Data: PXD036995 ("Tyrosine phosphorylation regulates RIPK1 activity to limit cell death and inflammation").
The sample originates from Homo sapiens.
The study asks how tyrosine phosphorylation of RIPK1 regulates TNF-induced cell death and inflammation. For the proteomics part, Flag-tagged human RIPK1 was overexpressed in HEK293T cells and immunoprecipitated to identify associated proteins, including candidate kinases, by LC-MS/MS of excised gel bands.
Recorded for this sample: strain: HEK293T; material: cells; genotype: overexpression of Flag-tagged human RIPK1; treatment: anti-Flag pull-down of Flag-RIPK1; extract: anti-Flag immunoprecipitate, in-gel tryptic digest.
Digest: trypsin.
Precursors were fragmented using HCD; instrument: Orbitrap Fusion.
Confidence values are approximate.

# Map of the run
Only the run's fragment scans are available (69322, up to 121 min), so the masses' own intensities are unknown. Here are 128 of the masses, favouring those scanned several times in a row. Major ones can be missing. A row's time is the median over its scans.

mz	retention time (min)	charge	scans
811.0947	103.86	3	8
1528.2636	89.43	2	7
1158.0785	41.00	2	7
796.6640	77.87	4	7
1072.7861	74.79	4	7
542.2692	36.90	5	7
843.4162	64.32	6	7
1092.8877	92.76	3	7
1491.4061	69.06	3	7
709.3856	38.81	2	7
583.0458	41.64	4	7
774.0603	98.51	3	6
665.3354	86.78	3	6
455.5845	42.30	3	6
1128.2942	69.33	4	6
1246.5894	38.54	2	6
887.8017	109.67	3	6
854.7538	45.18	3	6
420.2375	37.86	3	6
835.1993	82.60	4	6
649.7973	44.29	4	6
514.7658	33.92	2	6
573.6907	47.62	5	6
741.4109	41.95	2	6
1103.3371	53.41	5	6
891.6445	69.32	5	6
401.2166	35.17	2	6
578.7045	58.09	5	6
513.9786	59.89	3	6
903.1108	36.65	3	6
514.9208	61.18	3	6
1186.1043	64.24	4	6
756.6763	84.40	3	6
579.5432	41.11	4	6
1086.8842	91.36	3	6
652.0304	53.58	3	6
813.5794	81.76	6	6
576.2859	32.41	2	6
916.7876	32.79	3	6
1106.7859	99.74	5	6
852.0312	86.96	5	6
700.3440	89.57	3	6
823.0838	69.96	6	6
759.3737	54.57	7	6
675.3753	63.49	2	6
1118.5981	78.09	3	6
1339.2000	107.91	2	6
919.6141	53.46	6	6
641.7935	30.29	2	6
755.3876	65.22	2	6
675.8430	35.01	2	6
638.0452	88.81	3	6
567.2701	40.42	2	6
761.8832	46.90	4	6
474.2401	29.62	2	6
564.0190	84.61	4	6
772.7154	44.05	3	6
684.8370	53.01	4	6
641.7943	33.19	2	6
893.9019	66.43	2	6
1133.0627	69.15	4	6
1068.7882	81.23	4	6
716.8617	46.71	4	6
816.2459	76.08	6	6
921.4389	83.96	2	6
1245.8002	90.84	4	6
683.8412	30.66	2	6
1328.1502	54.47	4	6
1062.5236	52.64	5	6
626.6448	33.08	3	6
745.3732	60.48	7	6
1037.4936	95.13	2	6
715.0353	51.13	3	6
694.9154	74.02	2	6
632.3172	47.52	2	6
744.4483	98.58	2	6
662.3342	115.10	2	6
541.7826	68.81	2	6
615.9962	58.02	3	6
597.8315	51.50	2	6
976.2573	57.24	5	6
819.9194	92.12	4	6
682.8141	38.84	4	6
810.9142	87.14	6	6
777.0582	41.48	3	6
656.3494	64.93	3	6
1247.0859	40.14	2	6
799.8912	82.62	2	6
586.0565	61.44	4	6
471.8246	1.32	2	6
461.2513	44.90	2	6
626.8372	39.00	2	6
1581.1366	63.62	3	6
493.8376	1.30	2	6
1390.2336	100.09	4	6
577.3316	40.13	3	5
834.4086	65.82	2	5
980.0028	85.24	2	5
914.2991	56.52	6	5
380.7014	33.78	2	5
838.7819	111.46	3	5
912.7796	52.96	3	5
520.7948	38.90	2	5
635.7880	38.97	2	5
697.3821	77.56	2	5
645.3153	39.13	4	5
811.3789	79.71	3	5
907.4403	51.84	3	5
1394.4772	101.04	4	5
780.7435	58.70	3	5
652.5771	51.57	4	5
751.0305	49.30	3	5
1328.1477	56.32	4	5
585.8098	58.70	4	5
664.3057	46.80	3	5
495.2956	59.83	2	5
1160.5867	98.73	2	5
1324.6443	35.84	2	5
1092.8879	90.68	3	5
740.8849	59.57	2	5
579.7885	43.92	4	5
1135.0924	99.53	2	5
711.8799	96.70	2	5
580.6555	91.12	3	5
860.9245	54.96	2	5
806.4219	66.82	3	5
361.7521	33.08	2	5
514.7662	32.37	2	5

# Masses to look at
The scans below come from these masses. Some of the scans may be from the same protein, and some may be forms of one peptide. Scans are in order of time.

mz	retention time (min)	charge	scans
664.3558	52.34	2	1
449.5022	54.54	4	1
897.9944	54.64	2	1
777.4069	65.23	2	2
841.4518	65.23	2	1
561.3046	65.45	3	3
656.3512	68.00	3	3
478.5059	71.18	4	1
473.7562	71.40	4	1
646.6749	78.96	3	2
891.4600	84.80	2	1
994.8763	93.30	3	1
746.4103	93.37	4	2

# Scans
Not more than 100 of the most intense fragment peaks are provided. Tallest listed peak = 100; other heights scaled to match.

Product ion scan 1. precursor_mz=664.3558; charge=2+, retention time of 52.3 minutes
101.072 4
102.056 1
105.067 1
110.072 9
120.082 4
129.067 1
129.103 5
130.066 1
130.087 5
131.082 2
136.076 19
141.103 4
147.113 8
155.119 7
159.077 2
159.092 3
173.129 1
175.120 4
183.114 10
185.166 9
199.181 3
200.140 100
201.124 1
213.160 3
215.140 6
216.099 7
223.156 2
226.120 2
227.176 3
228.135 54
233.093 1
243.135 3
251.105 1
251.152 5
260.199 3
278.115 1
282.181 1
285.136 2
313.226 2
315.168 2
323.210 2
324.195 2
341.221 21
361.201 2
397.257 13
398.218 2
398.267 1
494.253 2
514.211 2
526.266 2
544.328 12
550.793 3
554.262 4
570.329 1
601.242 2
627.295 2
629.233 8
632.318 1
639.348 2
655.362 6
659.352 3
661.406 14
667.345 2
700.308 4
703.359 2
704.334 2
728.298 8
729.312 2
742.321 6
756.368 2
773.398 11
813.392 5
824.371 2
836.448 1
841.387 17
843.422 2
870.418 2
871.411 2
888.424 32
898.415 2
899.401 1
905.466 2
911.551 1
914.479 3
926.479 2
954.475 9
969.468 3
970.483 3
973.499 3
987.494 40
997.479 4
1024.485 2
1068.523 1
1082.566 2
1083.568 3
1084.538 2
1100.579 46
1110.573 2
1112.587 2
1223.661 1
Ions assigned: 147.113 = y1 +K, 260.199 = y2 +I, 397.257 = y3 +H, 544.328 = y4 +F, 659.352 = y5 +D, 773.398 = y6 +N, 888.424 = y7 +D, 987.494 = y8 +V, 494.253 = y8++, 1100.579 = y9 +L, 550.793 = y9++, 228.135 = b2 +NI, 341.221 = b3 +L, 1068.523 = b9, 129.103 = y1-H2O, 130.087 = y1-NH3, 756.368 = y6-NH3, 870.418 = y7-H2O, 1082.566 = y9-H2O, 323.210 = b3-H2O, 324.195 = b3-NH3, 200.140 = a2, 313.226 = a3, 185.166 = int LV-CO, 199.181 = int IL-CO, 213.160 = int LV, 223.156 = int HI-CO, 227.176 = int IL, 251.152 = int HI, 285.136 = int FH, 398.218 = int FHI, 514.211 = int NDFH, 110.072 = immonium H, 120.082 = immonium F
Candidate: NILVDNDFHIK (confidence 99%)

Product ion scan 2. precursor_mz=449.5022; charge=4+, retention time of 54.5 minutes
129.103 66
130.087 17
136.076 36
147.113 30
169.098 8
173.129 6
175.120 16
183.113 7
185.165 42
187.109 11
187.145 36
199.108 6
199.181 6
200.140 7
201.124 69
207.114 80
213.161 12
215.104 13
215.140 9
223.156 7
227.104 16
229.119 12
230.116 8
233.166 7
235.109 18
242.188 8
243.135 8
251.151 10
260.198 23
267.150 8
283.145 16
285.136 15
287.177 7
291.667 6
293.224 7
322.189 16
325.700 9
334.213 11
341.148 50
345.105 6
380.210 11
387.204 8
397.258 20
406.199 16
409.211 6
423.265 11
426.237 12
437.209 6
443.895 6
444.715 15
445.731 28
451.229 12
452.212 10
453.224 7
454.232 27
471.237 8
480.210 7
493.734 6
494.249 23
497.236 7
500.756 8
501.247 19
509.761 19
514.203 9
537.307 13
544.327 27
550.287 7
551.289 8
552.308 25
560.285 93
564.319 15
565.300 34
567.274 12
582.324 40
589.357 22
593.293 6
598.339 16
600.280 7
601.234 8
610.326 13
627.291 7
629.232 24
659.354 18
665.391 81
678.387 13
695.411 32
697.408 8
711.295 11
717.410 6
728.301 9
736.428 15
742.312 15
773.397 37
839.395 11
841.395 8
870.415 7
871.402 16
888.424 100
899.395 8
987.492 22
Relative to scan 1, the neutral mass is about 467.28 Da heavier. Shared peaks include scan 1's y2, y3, y4, y5, y6, y7, y8 and y8++. Shifted by that mass: that scan's b2 to 695.411 (b6 here).
Ions assigned: 147.113 = y1 +K, 260.198 = y2 +I, 397.258 = y3 +H, 544.327 = y4 +F, 659.354 = y5 +D, 773.397 = y6 +N, 387.204 = y6++, 888.424 = y7 +D, 444.715 = y7++, 987.492 = y8 +V, 494.249 = y8++, 242.188 = b2 +LK, 582.324 = b5 +PEN, 291.667 = b5++, 695.411 = b6 +I, 129.103 = y1-H2O, 130.087 = y1-NH3, 870.415 = y7-H2O, 871.402 = y7-NH3, 564.319 = b5-H2O, 565.300 = b5-NH3, 678.387 = b6-NH3, 341.148 = int PEN, 345.105 = int DND, 454.232 = int PENI, 514.203 = int NDFH
Candidate: LKPENILVDNDFHIK (confidence 99%)

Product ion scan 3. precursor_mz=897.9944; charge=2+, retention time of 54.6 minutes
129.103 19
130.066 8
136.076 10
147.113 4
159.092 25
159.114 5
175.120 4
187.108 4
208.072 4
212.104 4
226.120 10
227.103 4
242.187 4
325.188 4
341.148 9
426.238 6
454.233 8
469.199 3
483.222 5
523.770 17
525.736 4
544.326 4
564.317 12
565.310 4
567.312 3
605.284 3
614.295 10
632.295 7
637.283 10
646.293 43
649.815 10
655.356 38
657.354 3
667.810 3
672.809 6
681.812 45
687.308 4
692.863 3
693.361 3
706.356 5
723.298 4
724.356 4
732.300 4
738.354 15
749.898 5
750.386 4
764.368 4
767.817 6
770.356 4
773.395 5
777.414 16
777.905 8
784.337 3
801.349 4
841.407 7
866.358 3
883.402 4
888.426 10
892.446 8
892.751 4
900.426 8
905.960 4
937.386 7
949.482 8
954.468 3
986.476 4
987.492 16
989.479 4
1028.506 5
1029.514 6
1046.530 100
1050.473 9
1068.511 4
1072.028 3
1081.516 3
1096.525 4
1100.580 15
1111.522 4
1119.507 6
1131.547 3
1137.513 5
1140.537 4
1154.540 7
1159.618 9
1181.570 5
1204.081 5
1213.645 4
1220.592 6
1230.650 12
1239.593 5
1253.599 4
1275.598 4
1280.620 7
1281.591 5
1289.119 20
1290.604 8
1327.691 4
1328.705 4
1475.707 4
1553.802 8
The same neutral mass as scan 2, in a different charge state and at about the same time. Shared peaks include scan 2's b2, y1, y4, y6, y7 and y8.
Ions assigned: 147.113 = y1 +K, 544.326 = y4 +FHI, 773.395 = y6 +ND, 888.426 = y7 +D, 987.492 = y8 +V, 1100.580 = y9 +L, 1213.645 = y10 +I, 1327.691 = y11 +N, 1553.802 = y13 +PE, 777.414 = y13++, 242.187 = b2 +LK, 129.103 = y1-H2O, 655.356 = y11-H2O++, 564.317 = b5-H2O, 1328.705 = y11 isotope
Candidate: LKPENILVDNDFHIK (confidence 99%)

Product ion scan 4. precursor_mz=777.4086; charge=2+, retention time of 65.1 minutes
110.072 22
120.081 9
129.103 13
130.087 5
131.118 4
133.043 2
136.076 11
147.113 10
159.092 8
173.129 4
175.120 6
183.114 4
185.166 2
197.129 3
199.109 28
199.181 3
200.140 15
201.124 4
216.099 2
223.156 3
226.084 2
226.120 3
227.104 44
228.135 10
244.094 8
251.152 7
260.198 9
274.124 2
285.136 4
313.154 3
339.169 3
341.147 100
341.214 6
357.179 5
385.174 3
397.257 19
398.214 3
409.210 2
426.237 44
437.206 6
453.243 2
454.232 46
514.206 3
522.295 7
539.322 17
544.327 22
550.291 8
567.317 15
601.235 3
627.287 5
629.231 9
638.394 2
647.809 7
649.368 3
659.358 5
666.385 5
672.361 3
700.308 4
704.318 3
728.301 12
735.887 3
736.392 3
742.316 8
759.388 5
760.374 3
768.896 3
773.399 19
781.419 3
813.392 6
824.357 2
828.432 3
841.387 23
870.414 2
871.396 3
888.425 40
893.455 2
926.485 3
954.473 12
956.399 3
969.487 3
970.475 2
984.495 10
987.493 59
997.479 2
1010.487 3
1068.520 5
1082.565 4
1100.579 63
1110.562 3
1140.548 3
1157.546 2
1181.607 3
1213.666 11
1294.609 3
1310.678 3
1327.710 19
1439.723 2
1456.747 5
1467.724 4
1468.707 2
Against scan 1, the neutral mass is about 226.11 Da heavier. The peaks in common include that scan's y2, y3, y4, y5, y6, y7, y8 and y9. Moved by the same mass: scan 1's b2 to 454.232 (b4 here), b3 to 567.317 (b5 here), b9 to 1294.609 (b11 here).
Ions assigned: 147.113 = y1 +K, 260.198 = y2 +I, 397.257 = y3 +H, 544.327 = y4 +F, 659.358 = y5 +D, 773.399 = y6 +N, 888.425 = y7 +D, 987.493 = y8 +V, 1100.579 = y9 +L, 1213.666 = y10 +I, 1327.710 = y11 +N, 1456.747 = y12 +E, 227.104 = b2 +PE, 341.147 = b3 +N, 454.232 = b4 +I, 567.317 = b5 +L, 666.385 = b6 +V, 781.419 = b7 +D, 1010.487 = b9 +ND, 1157.546 = b10 +F, 1294.609 = b11 +H, 647.809 = b11++, 129.103 = y1-H2O, 130.087 = y1-NH3, 870.414 = y7-H2O, 871.396 = y7-NH3, 969.487 = y8-H2O, 970.475 = y8-NH3, 1082.565 = y9-H2O, 1310.678 = y11-NH3, 1439.723 = y12-NH3, 437.206 = b4-NH3, 550.291 = b5-NH3, 199.109 = a2, 313.154 = a3, 426.237 = a4, 539.322 = a5, 638.394 = a6, 768.896 = precursor-NH3++, 200.140 = int NI-CO, 216.099 = int EN-CO, 223.156 = int HI-CO, 226.084 = int EN-H2O, 228.135 = int NI, 244.094 = int EN, 251.152 = int HI, 285.136 = int FH, 339.169 = int ENI-H2O, 357.179 = int ENI, 514.206 = int NDFH, 110.072 = immonium H, 120.081 = immonium F
Candidate: PENILVDNDFHIK (confidence 99%)

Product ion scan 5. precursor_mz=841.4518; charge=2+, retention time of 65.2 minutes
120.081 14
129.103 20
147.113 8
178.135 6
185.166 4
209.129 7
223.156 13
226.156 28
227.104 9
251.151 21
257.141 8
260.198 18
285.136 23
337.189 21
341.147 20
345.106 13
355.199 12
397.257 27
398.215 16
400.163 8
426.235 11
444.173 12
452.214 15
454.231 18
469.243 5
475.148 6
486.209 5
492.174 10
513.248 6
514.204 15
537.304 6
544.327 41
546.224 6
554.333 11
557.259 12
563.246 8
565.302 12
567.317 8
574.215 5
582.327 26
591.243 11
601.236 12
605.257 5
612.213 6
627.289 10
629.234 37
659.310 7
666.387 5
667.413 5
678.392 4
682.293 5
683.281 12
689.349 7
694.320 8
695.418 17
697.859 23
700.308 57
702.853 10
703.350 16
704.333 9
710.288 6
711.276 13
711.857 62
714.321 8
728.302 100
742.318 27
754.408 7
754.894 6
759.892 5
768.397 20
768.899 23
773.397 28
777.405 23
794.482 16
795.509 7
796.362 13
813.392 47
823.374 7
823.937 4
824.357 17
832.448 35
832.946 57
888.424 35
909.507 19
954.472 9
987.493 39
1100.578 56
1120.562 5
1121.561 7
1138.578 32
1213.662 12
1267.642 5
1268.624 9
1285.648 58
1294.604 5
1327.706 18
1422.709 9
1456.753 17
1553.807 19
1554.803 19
Relative to scan 3, this peptide measures about 113.09 Da lighter. Recurring here: scan 3's y6, y7, y8, y9, y10, y11, y13 and y13++.
Ions assigned: 147.113 = y1 +K, 260.198 = y2 +I, 397.257 = y3 +H, 544.327 = y4 +F, 773.397 = y6 +ND, 888.424 = y7 +D, 987.493 = y8 +V, 1100.578 = y9 +L, 1213.662 = y10 +I, 1327.706 = y11 +N, 1456.753 = y12 +E, 1553.807 = y13 +P, 777.405 = y13++, 226.156 = b2 +KP, 355.199 = b3 +E, 469.243 = b4 +N, 582.327 = b5 +I, 695.418 = b6 +L, 794.482 = b7 +V, 909.507 = b8 +D, 1138.578 = b10 +ND, 1285.648 = b11 +F, 1422.709 = b12 +H, 711.857 = b12++, 768.397 = b13++ +I, 129.103 = y1-H2O, 768.899 = y13-NH3++, 209.129 = b2-NH3, 337.189 = b3-H2O, 452.214 = b4-NH3, 565.302 = b5-NH3, 678.392 = b6-NH3, 1120.562 = b10-H2O, 1121.561 = b10-NH3, 1267.642 = b11-H2O, 1268.624 = b11-NH3, 702.853 = b12-H2O++, 703.350 = b12-NH3++, 759.892 = b13-NH3++, 554.333 = a5, 667.413 = a6, 832.448 = precursor-H2O++, 832.946 = precursor-NH3++, 223.156 = int HI-CO, 227.104 = int PE, 251.151 = int HI, 257.141 = int FH-CO, 285.136 = int FH, 341.147 = int PEN, 345.106 = int DND, 400.163 = int DFH, 444.173 = int VDND, 454.231 = int PENI, 492.174 = int DNDF, 513.248 = int DFHI, 514.204 = int NDFH, 567.317 = int PENIL, 666.387 = int PENILV, 120.081 = immonium F, 1554.803 = y13 isotope
Candidate: KPENILVDNDFHIK (confidence 99%)

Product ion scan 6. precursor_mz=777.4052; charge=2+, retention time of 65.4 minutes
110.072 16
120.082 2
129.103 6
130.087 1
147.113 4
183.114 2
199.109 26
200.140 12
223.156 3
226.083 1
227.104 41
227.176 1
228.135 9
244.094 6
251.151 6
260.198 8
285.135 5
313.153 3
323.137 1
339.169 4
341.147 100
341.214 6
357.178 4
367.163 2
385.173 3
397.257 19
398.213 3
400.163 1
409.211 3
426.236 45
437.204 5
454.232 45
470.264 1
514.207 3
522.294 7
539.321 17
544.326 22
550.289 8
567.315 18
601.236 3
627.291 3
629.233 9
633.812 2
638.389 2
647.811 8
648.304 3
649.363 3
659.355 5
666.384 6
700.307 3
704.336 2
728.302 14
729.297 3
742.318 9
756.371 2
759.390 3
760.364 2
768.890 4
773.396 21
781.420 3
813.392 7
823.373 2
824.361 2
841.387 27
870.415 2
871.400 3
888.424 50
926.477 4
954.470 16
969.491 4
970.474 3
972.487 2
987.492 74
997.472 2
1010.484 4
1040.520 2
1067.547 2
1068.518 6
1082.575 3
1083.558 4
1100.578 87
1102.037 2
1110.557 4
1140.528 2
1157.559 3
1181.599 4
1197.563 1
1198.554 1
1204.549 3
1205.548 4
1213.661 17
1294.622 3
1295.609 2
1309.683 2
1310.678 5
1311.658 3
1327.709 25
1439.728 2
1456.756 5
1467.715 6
The same precursor as scan 4 and at about the same time. Recurring here: that scan's y5, y6, y7, y8, y9, y10, y11 and y12.
Ions assigned: 147.113 = y1 +K, 260.198 = y2 +I, 397.257 = y3 +H, 544.326 = y4 +F, 659.355 = y5 +D, 773.396 = y6 +N, 888.424 = y7 +D, 987.492 = y8 +V, 1100.578 = y9 +L, 1213.661 = y10 +I, 1327.709 = y11 +N, 1456.756 = y12 +E, 227.104 = b2 +PE, 341.147 = b3 +N, 454.232 = b4 +I, 567.315 = b5 +L, 666.384 = b6 +V, 1010.484 = b9 +DND, 1157.559 = b10 +F, 1294.622 = b11 +H, 647.811 = b11++, 129.103 = y1-H2O, 130.087 = y1-NH3, 756.371 = y6-NH3, 870.415 = y7-H2O, 871.400 = y7-NH3, 969.491 = y8-H2O, 970.474 = y8-NH3, 1082.575 = y9-H2O, 1083.558 = y9-NH3, 1310.678 = y11-NH3, 1439.728 = y12-NH3, 323.137 = b3-H2O, 437.204 = b4-NH3, 550.289 = b5-NH3, 649.363 = b6-NH3, 1140.528 = b10-NH3, 199.109 = a2, 313.153 = a3, 426.236 = a4, 539.321 = a5, 638.389 = a6, 768.890 = precursor-NH3++, 200.140 = int NI-CO, 223.156 = int HI-CO, 226.083 = int EN-H2O, 227.176 = int IL, 228.135 = int NI, 244.094 = int EN, 251.151 = int HI, 285.135 = int FH, 339.169 = int ENI-H2O, 357.178 = int ENI, 400.163 = int DFH, 470.264 = int ENIL, 514.207 = int NDFH, 110.072 = immonium H, 120.082 = immonium F
Candidate: PENILVDNDFHIK (confidence 99%)

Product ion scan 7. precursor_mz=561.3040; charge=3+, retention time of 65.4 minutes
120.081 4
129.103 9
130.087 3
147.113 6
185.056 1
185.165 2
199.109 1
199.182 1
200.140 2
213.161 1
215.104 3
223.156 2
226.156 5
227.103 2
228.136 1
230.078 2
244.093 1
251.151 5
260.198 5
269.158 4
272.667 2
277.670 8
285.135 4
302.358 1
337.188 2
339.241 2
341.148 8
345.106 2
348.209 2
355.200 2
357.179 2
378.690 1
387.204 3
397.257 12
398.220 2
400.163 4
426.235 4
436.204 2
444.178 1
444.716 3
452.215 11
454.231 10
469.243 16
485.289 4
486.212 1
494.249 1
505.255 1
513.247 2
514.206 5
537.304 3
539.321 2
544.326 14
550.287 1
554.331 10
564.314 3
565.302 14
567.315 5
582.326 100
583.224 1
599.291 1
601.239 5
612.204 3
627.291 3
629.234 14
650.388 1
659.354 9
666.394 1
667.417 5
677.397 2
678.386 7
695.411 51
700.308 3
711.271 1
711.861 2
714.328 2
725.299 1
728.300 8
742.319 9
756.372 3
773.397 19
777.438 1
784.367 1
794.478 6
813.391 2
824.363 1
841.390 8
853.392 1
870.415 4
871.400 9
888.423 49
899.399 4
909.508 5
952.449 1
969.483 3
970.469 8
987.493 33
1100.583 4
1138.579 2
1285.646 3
The same neutral mass as scan 5, in a different charge state and at about the same time. Recurring here: scan 5's y1, y2, y3, y4, y6, y7, y8 and y9.
Ions assigned: 147.113 = y1 +K, 260.198 = y2 +I, 397.257 = y3 +H, 544.326 = y4 +F, 272.667 = y4++, 659.354 = y5 +D, 773.397 = y6 +N, 387.204 = y6++, 888.423 = y7 +D, 444.716 = y7++, 987.493 = y8 +V, 494.249 = y8++, 1100.583 = y9 +L, 226.156 = b2 +KP, 355.200 = b3 +E, 469.243 = b4 +N, 582.326 = b5 +I, 695.411 = b6 +L, 348.209 = b6++, 794.478 = b7 +V, 909.508 = b8 +D, 1138.579 = b10 +ND, 1285.646 = b11 +F, 711.861 = b12++ +H, 129.103 = y1-H2O, 130.087 = y1-NH3, 756.372 = y6-NH3, 378.690 = y6-NH3++, 870.415 = y7-H2O, 871.400 = y7-NH3, 436.204 = y7-NH3++, 969.483 = y8-H2O, 970.469 = y8-NH3, 337.188 = b3-H2O, 452.215 = b4-NH3, 564.314 = b5-H2O, 565.302 = b5-NH3, 677.397 = b6-H2O, 678.386 = b6-NH3, 554.331 = a5, 667.417 = a6, 185.165 = int LV-CO, 199.109 = int PE-CO, 200.140 = int NI-CO, 213.161 = int LV, 215.104 = int VD, 223.156 = int HI-CO, 227.103 = int PE, 228.136 = int NI, 230.078 = int DN, 244.093 = int EN, 251.151 = int HI, 285.135 = int FH, 341.148 = int PEN, 345.106 = int DND, 357.179 = int ENI, 398.220 = int FHI, 400.163 = int DFH, 444.178 = int VDND, 454.231 = int PENI, 513.247 = int DFHI, 514.206 = int NDFH, 567.315 = int PENIL, 120.081 = immonium F
Candidate: KPENILVDNDFHIK (confidence 99%)

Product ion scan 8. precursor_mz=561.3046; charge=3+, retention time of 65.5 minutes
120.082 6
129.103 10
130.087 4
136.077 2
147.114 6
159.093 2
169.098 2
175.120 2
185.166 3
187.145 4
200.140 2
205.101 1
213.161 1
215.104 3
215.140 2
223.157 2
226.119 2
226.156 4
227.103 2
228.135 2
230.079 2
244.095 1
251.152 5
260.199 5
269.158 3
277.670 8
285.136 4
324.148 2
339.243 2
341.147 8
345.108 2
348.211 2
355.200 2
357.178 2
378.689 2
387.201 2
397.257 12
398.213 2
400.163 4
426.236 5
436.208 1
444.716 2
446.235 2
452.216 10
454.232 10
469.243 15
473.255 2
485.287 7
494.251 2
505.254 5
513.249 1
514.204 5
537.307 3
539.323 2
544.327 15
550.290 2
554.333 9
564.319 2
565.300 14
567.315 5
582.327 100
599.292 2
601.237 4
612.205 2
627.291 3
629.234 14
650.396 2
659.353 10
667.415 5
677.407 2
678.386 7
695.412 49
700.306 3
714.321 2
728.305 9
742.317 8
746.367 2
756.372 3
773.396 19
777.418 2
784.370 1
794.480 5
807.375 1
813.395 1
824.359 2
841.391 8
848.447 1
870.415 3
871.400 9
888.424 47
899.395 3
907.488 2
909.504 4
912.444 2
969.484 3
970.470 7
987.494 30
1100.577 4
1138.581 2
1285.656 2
Same precursor as scan 7 and at about the same time. Recurring here: that scan's y5, y6, y6++, y7, y7++, y8, y8++ and y9.
Ions assigned: 147.114 = y1 +K, 260.199 = y2 +I, 397.257 = y3 +H, 544.327 = y4 +F, 659.353 = y5 +D, 773.396 = y6 +N, 387.201 = y6++, 888.424 = y7 +D, 444.716 = y7++, 987.494 = y8 +V, 494.251 = y8++, 1100.577 = y9 +L, 226.156 = b2 +KP, 355.200 = b3 +E, 469.243 = b4 +N, 582.327 = b5 +I, 695.412 = b6 +L, 348.211 = b6++, 794.480 = b7 +V, 909.504 = b8 +D, 1138.581 = b10 +ND, 1285.656 = b11 +F, 129.103 = y1-H2O, 130.087 = y1-NH3, 756.372 = y6-NH3, 378.689 = y6-NH3++, 870.415 = y7-H2O, 871.400 = y7-NH3, 969.484 = y8-H2O, 970.470 = y8-NH3, 169.098 = b3-H2O++, 452.216 = b4-NH3, 226.119 = b4-H2O++, 564.319 = b5-H2O, 565.300 = b5-NH3, 677.407 = b6-H2O, 678.386 = b6-NH3, 554.333 = a5, 667.415 = a6, 185.166 = int LV-CO, 200.140 = int NI-CO, 213.161 = int LV, 215.104 = int VD, 223.157 = int HI-CO, 227.103 = int PE, 228.135 = int NI, 230.079 = int DN, 244.095 = int EN, 251.152 = int HI, 285.136 = int FH, 341.147 = int PEN, 345.108 = int DND, 357.178 = int ENI, 400.163 = int DFH, 454.232 = int PENI, 513.249 = int DFHI, 514.204 = int NDFH, 567.315 = int PENIL, 120.082 = immonium F
Candidate: KPENILVDNDFHIK (confidence 99%)

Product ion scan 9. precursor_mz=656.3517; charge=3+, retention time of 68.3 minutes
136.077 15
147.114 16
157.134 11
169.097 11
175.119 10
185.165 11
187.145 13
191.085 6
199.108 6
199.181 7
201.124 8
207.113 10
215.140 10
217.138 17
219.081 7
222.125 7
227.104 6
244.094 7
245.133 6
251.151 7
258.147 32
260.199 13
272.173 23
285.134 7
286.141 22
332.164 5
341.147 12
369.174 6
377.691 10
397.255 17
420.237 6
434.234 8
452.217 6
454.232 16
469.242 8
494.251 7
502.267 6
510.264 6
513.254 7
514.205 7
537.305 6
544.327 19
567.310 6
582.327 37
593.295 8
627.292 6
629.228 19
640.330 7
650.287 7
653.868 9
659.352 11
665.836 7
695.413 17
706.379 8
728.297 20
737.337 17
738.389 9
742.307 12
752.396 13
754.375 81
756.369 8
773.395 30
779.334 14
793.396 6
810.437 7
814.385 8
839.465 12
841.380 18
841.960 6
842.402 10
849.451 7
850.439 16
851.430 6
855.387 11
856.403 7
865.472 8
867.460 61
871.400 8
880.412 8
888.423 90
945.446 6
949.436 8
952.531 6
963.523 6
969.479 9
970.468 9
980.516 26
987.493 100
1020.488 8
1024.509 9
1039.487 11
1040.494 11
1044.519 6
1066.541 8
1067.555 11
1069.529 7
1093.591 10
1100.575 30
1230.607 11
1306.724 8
Against scan 2, this peptide measures about 172.05 Da heavier. The peaks in common include scan 2's y2, y3, y4, y5, y6, y7, y8 and y8++. Moved by the same mass, divided by the ion's charge: that scan's b5 to 754.375 (b6 here), b5++ to 377.691 (b6++ here), b6 to 867.460 (b7 here).
Ions assigned: 147.114 = y1 +K, 260.199 = y2 +I, 397.255 = y3 +H, 544.327 = y4 +F, 659.352 = y5 +D, 773.395 = y6 +N, 888.423 = y7 +D, 987.493 = y8 +V, 494.251 = y8++, 1100.575 = y9 +L, 286.141 = b2 +[+57.0215]-DL, 640.330 = b5 +KPE, 754.375 = b6 +N, 377.691 = b6++, 867.460 = b7 +I, 434.234 = b7++, 756.369 = y6-NH3, 871.400 = y7-NH3, 969.479 = y8-H2O, 970.468 = y8-NH3, 199.108 = b3-NH3++, 369.174 = b6-NH3++, 849.451 = b7-H2O, 850.439 = b7-NH3, 963.523 = b8-NH3, 258.147 = a2, 839.465 = a7, 227.104 = int PE, 244.094 = int EN, 251.151 = int HI, 285.134 = int FH, 341.147 = int PEN, 454.232 = int PENI, 469.242 = int KPEN, 514.205 = int NDFH
Candidate: [+57.0215]-DLKPENILVDNDFHIK (confidence 50%) / D[+57.0215]LKPENILVDNDFHIK (confidence 15%) / DLK[+57.0215]PENILVDNDFHIK (confidence 5%) / another sequence or form (confidence 30%)
The site of the modification is ambiguous.

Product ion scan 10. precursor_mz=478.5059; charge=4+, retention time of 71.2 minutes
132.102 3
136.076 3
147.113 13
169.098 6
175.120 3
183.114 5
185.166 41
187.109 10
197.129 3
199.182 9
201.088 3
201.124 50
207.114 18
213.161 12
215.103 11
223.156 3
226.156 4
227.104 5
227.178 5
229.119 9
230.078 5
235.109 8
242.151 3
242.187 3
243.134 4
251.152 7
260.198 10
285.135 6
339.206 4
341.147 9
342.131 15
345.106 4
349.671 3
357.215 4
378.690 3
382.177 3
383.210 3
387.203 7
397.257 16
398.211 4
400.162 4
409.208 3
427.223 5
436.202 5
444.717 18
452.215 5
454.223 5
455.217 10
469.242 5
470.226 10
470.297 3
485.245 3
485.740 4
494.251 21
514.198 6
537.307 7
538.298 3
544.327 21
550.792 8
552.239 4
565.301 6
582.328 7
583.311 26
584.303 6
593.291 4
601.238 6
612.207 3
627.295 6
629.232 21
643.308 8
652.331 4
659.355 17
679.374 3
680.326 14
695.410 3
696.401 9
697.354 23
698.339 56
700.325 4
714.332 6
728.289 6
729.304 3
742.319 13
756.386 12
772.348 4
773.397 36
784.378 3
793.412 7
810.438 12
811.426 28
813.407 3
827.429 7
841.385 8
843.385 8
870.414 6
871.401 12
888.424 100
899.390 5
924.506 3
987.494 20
Against scan 2, the neutral mass is about 116.01 Da heavier. Shared peaks include that scan's y4, y5, y6, y6++, y7, y7++, y8 and y8++. Shifted by that mass, divided by the ion's charge: scan 2's b5 to 698.339 (b6 here), b5++ to 349.671 (b6++ here), b6 to 811.426 (b7 here).
Ions assigned: 147.113 = y1 +K, 260.198 = y2 +I, 397.257 = y3 +H, 544.327 = y4 +F, 659.355 = y5 +D, 773.397 = y6 +N, 387.203 = y6++, 888.424 = y7 +D, 444.717 = y7++, 987.494 = y8 +V, 494.251 = y8++, 550.792 = y9++ +L, 229.119 = b2 +DL, 357.215 = b3 +K, 583.311 = b5 +PE, 698.339 = b6 +N[+0.9840], 349.671 = b6++, 811.426 = b7 +I, 924.506 = b8 +L, 242.187 = y2-H2O, 378.690 = y6-NH3++, 870.414 = y7-H2O, 871.401 = y7-NH3, 436.202 = y7-NH3++, 485.245 = y8-H2O++, 485.740 = y8-NH3++, 339.206 = b3-H2O, 565.301 = b5-H2O, 680.326 = b6-H2O, 793.412 = b7-H2O, 201.124 = a2, 185.166 = int LV-CO, 187.109 = int VD-CO, 199.182 = int IL-CO, 213.161 = int LV, 215.103 = int VD, 223.156 = int HI-CO, 226.156 = int KP, 227.104 = int PE, 227.178 = int IL, 230.078 = int DN, 251.152 = int HI, 285.135 = int FH, 342.131 = int PEN[+0.9840], 345.106 = int DND, 400.162 = int DFH, 455.217 = int PEN[+0.9840]I, 470.226 = int KPEN[+0.9840]
Candidate: DLKPEN[+0.9840]ILVDNDFHIK (confidence 98%)

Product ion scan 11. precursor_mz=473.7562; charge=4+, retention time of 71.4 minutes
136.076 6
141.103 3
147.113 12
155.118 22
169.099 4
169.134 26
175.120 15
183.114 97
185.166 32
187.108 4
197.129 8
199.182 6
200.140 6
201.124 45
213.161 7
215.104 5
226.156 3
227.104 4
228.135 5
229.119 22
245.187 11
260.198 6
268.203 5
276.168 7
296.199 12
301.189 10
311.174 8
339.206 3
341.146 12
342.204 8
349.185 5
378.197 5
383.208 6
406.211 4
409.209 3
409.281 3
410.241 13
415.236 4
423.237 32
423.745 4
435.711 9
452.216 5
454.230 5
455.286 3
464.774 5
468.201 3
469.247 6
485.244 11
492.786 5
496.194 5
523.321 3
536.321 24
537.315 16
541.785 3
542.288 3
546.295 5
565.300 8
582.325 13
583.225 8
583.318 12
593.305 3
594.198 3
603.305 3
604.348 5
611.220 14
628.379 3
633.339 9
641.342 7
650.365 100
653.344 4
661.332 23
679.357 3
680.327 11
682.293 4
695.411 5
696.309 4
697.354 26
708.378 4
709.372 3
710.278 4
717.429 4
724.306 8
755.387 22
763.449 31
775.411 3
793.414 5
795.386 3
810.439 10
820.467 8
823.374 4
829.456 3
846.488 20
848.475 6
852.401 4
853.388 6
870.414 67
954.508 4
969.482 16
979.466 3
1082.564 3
Relative to scan 10, the neutral mass is about 19.00 Da lighter. Shared peaks include that scan's b2, y1 and y2.
Ions assigned: 147.113 = y1 +K, 260.198 = y2 +I, 641.342 = y5 +D[-18.0106]FH, 755.387 = y6 +N, 378.197 = y6++, 870.414 = y7 +D, 435.711 = y7++, 969.482 = y8 +V, 485.244 = y8++, 1082.564 = y9 +L, 541.785 = y9++, 229.119 = b2 +DL, 697.354 = b6, 810.439 = b7 +I, 852.401 = y7-H2O, 853.388 = y7-NH3, 339.206 = b3-H2O, 565.300 = b5-H2O, 680.327 = b6-NH3, 793.414 = b7-NH3, 201.124 = a2, 341.146 = int PEN, 454.230 = int PENI, 496.194 = int ND[-18.0106]FH, 542.288 = y9++ isotope
Candidate: DLKPENILVDND[-18.0106]FHIK (confidence 85%) / another sequence or form (confidence 15%)

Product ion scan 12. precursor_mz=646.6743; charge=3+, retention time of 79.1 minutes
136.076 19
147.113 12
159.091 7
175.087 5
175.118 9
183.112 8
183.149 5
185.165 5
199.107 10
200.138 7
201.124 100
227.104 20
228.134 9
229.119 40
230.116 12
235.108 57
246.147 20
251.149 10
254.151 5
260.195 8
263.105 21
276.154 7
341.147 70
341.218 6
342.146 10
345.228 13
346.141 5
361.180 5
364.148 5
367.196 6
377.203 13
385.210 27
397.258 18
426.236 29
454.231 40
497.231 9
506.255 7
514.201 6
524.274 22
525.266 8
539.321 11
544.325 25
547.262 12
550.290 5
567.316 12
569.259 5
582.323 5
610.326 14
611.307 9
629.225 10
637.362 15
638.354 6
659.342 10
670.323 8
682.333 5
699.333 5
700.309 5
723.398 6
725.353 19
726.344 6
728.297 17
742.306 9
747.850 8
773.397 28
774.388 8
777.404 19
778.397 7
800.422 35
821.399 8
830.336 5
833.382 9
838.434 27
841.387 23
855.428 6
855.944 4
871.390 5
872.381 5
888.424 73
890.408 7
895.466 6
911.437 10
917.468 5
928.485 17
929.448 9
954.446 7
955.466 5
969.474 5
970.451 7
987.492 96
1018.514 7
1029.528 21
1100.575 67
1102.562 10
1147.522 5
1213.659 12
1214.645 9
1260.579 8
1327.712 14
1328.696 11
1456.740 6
Compared with scan 10, this peptide measures about 27.01 Da heavier. Shared peaks include that scan's b2, y1, y2, y3, y4, y6, y7 and y8. Shifted by that mass: scan 10's b6 to 725.353, b7 to 838.434.
Ions assigned: 147.113 = y1 +K, 260.195 = y2 +I, 397.258 = y3 +H, 544.325 = y4 +F, 773.397 = y6 +ND, 888.424 = y7 +D, 987.492 = y8 +V, 1100.575 = y9 +L, 1213.659 = y10 +I, 1327.712 = y11 +N, 1456.740 = y12 +E, 777.404 = y13++ +P, 229.119 = b2 +DL, 385.210 = b3 +K[+27.9949], 611.307 = b5 +PE, 725.353 = b6 +N, 838.434 = b7 +I, 871.390 = y7-NH3, 969.474 = y8-H2O, 367.196 = b3-H2O, 821.399 = b7-NH3, 201.124 = a2, 199.107 = int PE-CO, 200.138 = int NI-CO, 227.104 = int PE, 228.134 = int NI, 235.108 = int DF-CO, 251.149 = int HI, 254.151 = int K[+27.9949]P, 263.105 = int DF, 341.147 = int PEN, 341.218 = int NIL, 454.231 = int PENI, 567.316 = int PENIL
Candidate: DLK[+27.9949]PENILVDNDFHIK (confidence 90%)

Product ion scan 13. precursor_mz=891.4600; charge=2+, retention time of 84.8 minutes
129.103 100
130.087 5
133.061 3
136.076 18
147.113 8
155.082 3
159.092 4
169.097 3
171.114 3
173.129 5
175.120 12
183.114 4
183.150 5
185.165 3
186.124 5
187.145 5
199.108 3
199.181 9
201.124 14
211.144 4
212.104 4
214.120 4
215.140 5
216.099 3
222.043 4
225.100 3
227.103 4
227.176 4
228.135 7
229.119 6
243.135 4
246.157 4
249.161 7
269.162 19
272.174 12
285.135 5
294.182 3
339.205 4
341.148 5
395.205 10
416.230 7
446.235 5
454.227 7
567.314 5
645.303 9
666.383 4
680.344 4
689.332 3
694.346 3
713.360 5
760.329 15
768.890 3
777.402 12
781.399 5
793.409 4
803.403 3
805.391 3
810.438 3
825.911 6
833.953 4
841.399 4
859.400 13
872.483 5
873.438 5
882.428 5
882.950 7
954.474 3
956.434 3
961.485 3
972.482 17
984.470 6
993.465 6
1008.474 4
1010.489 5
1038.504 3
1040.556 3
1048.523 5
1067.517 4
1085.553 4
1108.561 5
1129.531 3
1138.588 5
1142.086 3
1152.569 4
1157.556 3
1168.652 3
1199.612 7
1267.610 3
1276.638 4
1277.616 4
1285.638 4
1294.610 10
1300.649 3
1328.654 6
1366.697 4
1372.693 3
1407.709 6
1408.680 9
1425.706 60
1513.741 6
Against scan 11, this peptide measures about 110.09 Da lighter. Shared peaks include scan 11's b2 and b7. Shifted by that mass: that scan's y6 to 645.303 (y5 here), y7 to 760.329 (y6 here), y8 to 859.400 (y7 here), y9 to 972.482 (y8 here).
Ions assigned: 269.162 = y2 +HI, 416.230 = y3 +F, 645.303 = y5 +ND, 760.329 = y6 +D, 859.400 = y7 +V, 972.482 = y8 +L, 1199.612 = y10 +NI, 1328.654 = y11 +E, 1425.706 = y12 +P, 713.360 = y12++, 777.402 = y13++ +K, 833.953 = y14++ +L, 229.119 = b2 +DL, 810.438 = b7, 1366.697 = b12, 1513.741 = b13 +F, 825.911 = b14++ +H, 954.474 = y8-H2O, 1407.709 = y12-H2O, 1408.680 = y12-NH3, 768.890 = y13-NH3++, 339.205 = b3-H2O, 793.409 = b7-NH3, 201.124 = a2, 882.950 = precursor-NH3++, 341.148 = int PEN, 567.314 = int PENIL, 666.383 = int PENILV
Candidate: DLKPENILVDNDFHI (confidence 99%)

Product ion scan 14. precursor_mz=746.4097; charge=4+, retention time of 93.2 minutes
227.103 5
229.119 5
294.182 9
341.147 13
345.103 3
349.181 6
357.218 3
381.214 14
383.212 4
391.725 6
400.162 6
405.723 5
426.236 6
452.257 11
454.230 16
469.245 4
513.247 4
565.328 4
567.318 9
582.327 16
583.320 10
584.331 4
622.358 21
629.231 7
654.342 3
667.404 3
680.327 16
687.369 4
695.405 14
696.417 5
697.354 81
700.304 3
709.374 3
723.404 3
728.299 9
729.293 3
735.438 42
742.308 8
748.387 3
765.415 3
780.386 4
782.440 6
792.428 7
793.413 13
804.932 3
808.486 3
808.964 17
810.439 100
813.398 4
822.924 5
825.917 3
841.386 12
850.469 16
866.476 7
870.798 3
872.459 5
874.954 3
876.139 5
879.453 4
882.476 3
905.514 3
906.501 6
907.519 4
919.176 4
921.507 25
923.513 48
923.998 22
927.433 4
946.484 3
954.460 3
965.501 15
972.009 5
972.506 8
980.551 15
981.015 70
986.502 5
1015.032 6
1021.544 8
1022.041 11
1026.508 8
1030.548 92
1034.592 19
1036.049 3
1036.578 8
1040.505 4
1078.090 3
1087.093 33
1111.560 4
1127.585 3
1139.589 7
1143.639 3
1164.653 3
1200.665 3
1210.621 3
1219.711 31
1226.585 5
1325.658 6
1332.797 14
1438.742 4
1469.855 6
Relative to scan 13, this peptide measures about 1200.70 Da heavier. Recurring here: scan 13's b2, b7 and b14++. Moved by the same mass: that scan's y2 to 1469.855 (y13 here).
Ions assigned: 294.182 = y2 +FK, 381.214 = y3 +S, 452.257 = y4 +A, 622.358 = y6 +GL, 735.438 = y7 +L, 850.469 = y8 +D, 921.507 = y9 +A, 1034.592 = y10 +I, 1219.711 = y11 +K[+57.0215], 1332.797 = y12 +I, 1469.855 = y13 +H, 808.964 = y14++ +F, 866.476 = y15++ +D, 981.015 = y17++ +DN, 654.342 = y17+++, 1030.548 = y18++ +V, 687.369 = y18+++, 1087.093 = y19++ +L, 1143.639 = y20++ +I, 1200.665 = y21++ +N, 876.139 = y23+++ +PE, 229.119 = b2 +DL, 357.218 = b3 +K, 697.354 = b6 +PEN, 349.181 = b6++, 810.439 = b7 +I, 405.723 = b7++, 923.513 = b8 +L, 825.917 = b14++, 972.009 = y17-H2O++, 972.506 = y17-NH3++, 1021.544 = y18-H2O++, 1022.041 = y18-NH3++, 1078.090 = y19-H2O++, 680.327 = b6-NH3, 792.428 = b7-H2O, 793.413 = b7-NH3, 905.514 = b8-H2O, 906.501 = b8-NH3, 748.387 = b13-H2O++, 782.440 = a7, 227.103 = int PE, 341.147 = int PEN, 345.103 = int DND, 400.162 = int DFH, 454.230 = int PENI, 469.245 = int KPEN, 513.247 = int DFHI, 567.318 = int PENIL
Candidate: DLKPENILVDNDFHIK[+57.0215]IADLGLASFK (confidence 75%) / another sequence or form (confidence 25%)

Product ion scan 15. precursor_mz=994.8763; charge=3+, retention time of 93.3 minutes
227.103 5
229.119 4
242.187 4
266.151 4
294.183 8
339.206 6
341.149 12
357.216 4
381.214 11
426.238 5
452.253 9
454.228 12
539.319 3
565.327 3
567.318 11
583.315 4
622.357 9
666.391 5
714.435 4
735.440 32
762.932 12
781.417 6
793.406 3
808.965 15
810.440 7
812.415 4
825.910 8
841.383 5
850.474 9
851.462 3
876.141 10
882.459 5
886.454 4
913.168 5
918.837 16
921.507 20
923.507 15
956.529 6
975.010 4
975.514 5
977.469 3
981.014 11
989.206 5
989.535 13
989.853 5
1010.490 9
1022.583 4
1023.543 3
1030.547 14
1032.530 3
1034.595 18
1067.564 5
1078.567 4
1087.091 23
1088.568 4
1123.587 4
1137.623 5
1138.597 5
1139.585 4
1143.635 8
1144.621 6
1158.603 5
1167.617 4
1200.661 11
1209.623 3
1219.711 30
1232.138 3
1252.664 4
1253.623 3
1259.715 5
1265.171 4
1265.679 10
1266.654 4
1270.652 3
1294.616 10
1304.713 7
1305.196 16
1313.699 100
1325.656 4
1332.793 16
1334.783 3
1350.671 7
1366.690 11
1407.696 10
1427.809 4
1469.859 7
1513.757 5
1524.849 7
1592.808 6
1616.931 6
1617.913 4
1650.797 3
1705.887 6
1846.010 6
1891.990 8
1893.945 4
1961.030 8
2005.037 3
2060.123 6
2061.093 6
Against scan 13, this peptide measures about 1200.70 Da heavier. Shared peaks include scan 13's b2, b7, b12, b13 and b14++. Moved by the same mass, divided by the ion's charge: scan 13's y2 to 1469.859 (y13 here), y3 to 1616.931 (y14 here), y5 to 1846.010 (y16 here), y6 to 1961.030 (y17 here), y12++ to 1313.699 (y23++ here).
Ions assigned: 294.183 = y2 +FK, 381.214 = y3 +S, 452.253 = y4 +A, 565.327 = y5 +L, 622.357 = y6 +G, 735.440 = y7 +L, 850.474 = y8 +D, 921.507 = y9 +A, 1034.595 = y10 +I, 1219.711 = y11 +K[+57.0215], 1332.793 = y12 +I, 1469.859 = y13 +H, 1616.931 = y14 +F, 808.965 = y14++, 1846.010 = y16 +ND, 1961.030 = y17 +D, 981.014 = y17++, 1030.547 = y18++ +V, 1087.091 = y19++ +L, 1143.635 = y20++ +I, 1200.661 = y21++ +N, 1265.171 = y22++ +E, 1313.699 = y23++ +P, 876.141 = y23+++, 918.837 = y24+++ +K, 956.529 = y25+++ +L, 229.119 = b2 +DL, 357.216 = b3 +K, 583.315 = b5 +PE, 810.440 = b7 +NI, 923.507 = b8 +L, 1022.583 = b9 +V, 1137.623 = b10 +D, 1366.690 = b12 +ND, 1513.757 = b13 +F, 1650.797 = b14 +H, 825.910 = b14++, 882.459 = b15++ +I, 975.010 = b16++ +K[+57.0215], 1209.623 = b21++, 1078.567 = y19-NH3++, 1304.713 = y23-H2O++, 1305.196 = y23-NH3++, 339.206 = b3-H2O, 793.406 = b7-NH3, 989.206 = precursor-NH3+++, 227.103 = int PE, 242.187 = int LK, 341.149 = int PEN, 454.228 = int PENI, 567.318 = int PENIL, 975.514 = b16++ isotope, 989.535 = precursor-NH3+++ isotope, 1265.679 = y22++ isotope
Candidate: DLKPENILVDNDFHIK[+57.0215]IADLGLASFK (confidence 90%)

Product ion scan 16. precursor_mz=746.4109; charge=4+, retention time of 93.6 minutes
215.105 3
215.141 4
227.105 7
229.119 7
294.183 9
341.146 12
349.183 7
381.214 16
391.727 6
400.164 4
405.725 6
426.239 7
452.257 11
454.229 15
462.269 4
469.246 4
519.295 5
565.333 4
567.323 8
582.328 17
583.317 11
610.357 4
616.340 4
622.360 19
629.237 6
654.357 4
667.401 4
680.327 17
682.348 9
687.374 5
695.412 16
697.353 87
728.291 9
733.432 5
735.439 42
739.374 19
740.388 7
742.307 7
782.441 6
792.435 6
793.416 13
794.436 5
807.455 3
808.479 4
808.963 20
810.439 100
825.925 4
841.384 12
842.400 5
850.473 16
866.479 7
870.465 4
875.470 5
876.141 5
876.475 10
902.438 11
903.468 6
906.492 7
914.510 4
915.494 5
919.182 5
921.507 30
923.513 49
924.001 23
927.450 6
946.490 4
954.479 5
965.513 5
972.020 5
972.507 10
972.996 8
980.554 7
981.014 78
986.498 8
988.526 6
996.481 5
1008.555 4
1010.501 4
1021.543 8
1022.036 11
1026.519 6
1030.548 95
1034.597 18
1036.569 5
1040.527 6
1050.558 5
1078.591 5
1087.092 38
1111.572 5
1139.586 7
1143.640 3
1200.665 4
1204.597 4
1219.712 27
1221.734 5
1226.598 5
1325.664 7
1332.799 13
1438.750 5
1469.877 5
Same neutral mass as scan 15, in a different charge state and at about the same time. Shared peaks include scan 15's y13, y14++, y17++, y18++, y19++, y20++, y21++ and y23+++.
Ions assigned: 294.183 = y2 +FK, 381.214 = y3 +S, 452.257 = y4 +A, 565.333 = y5 +L, 622.360 = y6 +G, 735.439 = y7 +L, 850.473 = y8 +D, 921.507 = y9 +A, 1034.597 = y10 +I, 1219.712 = y11 +K[+57.0215], 610.357 = y11++, 1332.799 = y12 +I, 1469.877 = y13 +H, 808.963 = y14++ +F, 866.479 = y15++ +D, 981.014 = y17++ +DN, 654.357 = y17+++, 1030.548 = y18++ +V, 687.374 = y18+++, 1087.092 = y19++ +L, 1143.640 = y20++ +I, 1200.665 = y21++ +N, 876.141 = y23+++ +PE, 229.119 = b2 +DL, 583.317 = b5 +KPE, 697.353 = b6 +N, 349.183 = b6++, 810.439 = b7 +I, 405.725 = b7++, 923.513 = b8 +L, 462.269 = b8++, 825.925 = b14++, 914.510 = y16-H2O++, 972.020 = y17-H2O++, 972.507 = y17-NH3++, 1021.543 = y18-H2O++, 1022.036 = y18-NH3++, 1078.591 = y19-NH3++, 680.327 = b6-NH3, 792.435 = b7-H2O, 793.416 = b7-NH3, 906.492 = b8-NH3, 782.441 = a7, 215.105 = int VD, 227.105 = int PE, 341.146 = int PEN, 400.164 = int DFH, 454.229 = int PENI, 469.246 = int KPEN, 876.475 = y23+++ isotope
Candidate: DLKPENILVDNDFHIK[+57.0215]IADLGLASFK (confidence 75%) / another sequence or form (confidence 25%)

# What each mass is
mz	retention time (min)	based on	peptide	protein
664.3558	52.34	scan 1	NILVDNDFHIK	RIPK1
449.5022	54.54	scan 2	LKPENILVDNDFHIK	RIPK1
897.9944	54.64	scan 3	LKPENILVDNDFHIK	RIPK1
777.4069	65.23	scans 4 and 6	PENILVDNDFHIK	RIPK1
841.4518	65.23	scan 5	KPENILVDNDFHIK	RIPK1
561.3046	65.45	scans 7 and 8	KPENILVDNDFHIK	RIPK1
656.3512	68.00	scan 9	[+57.0215]-DLKPENILVDNDFHIK (uncertain)	RIPK1, if the peptide is right
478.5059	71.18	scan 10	DLKPEN[+0.9840]ILVDNDFHIK	RIPK1
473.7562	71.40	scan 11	DLKPENILVDND[-18.0106]FHIK	RIPK1
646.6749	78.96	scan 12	DLK[+27.9949]PENILVDNDFHIK	RIPK1
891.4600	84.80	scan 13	DLKPENILVDNDFHI	RIPK1
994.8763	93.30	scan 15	DLKPENILVDNDFHIK[+57.0215]IADLGLASFK	RIPK1
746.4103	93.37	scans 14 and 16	DLKPENILVDNDFHIK[+57.0215]IADLGLASFK (uncertain)	RIPK1, if the peptide is right

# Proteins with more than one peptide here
- Scans 1, 2, 3, 4, 5, 6, 7, 8, 10, 11, 12, 13 and 15: 7 peptides of Receptor-interacting serine/threonine-protein kinase 1 (RIPK1, Q13546). These scans cover residues 138-163 of its 671 residues. Scans 9, 14 and 16 may belong here too.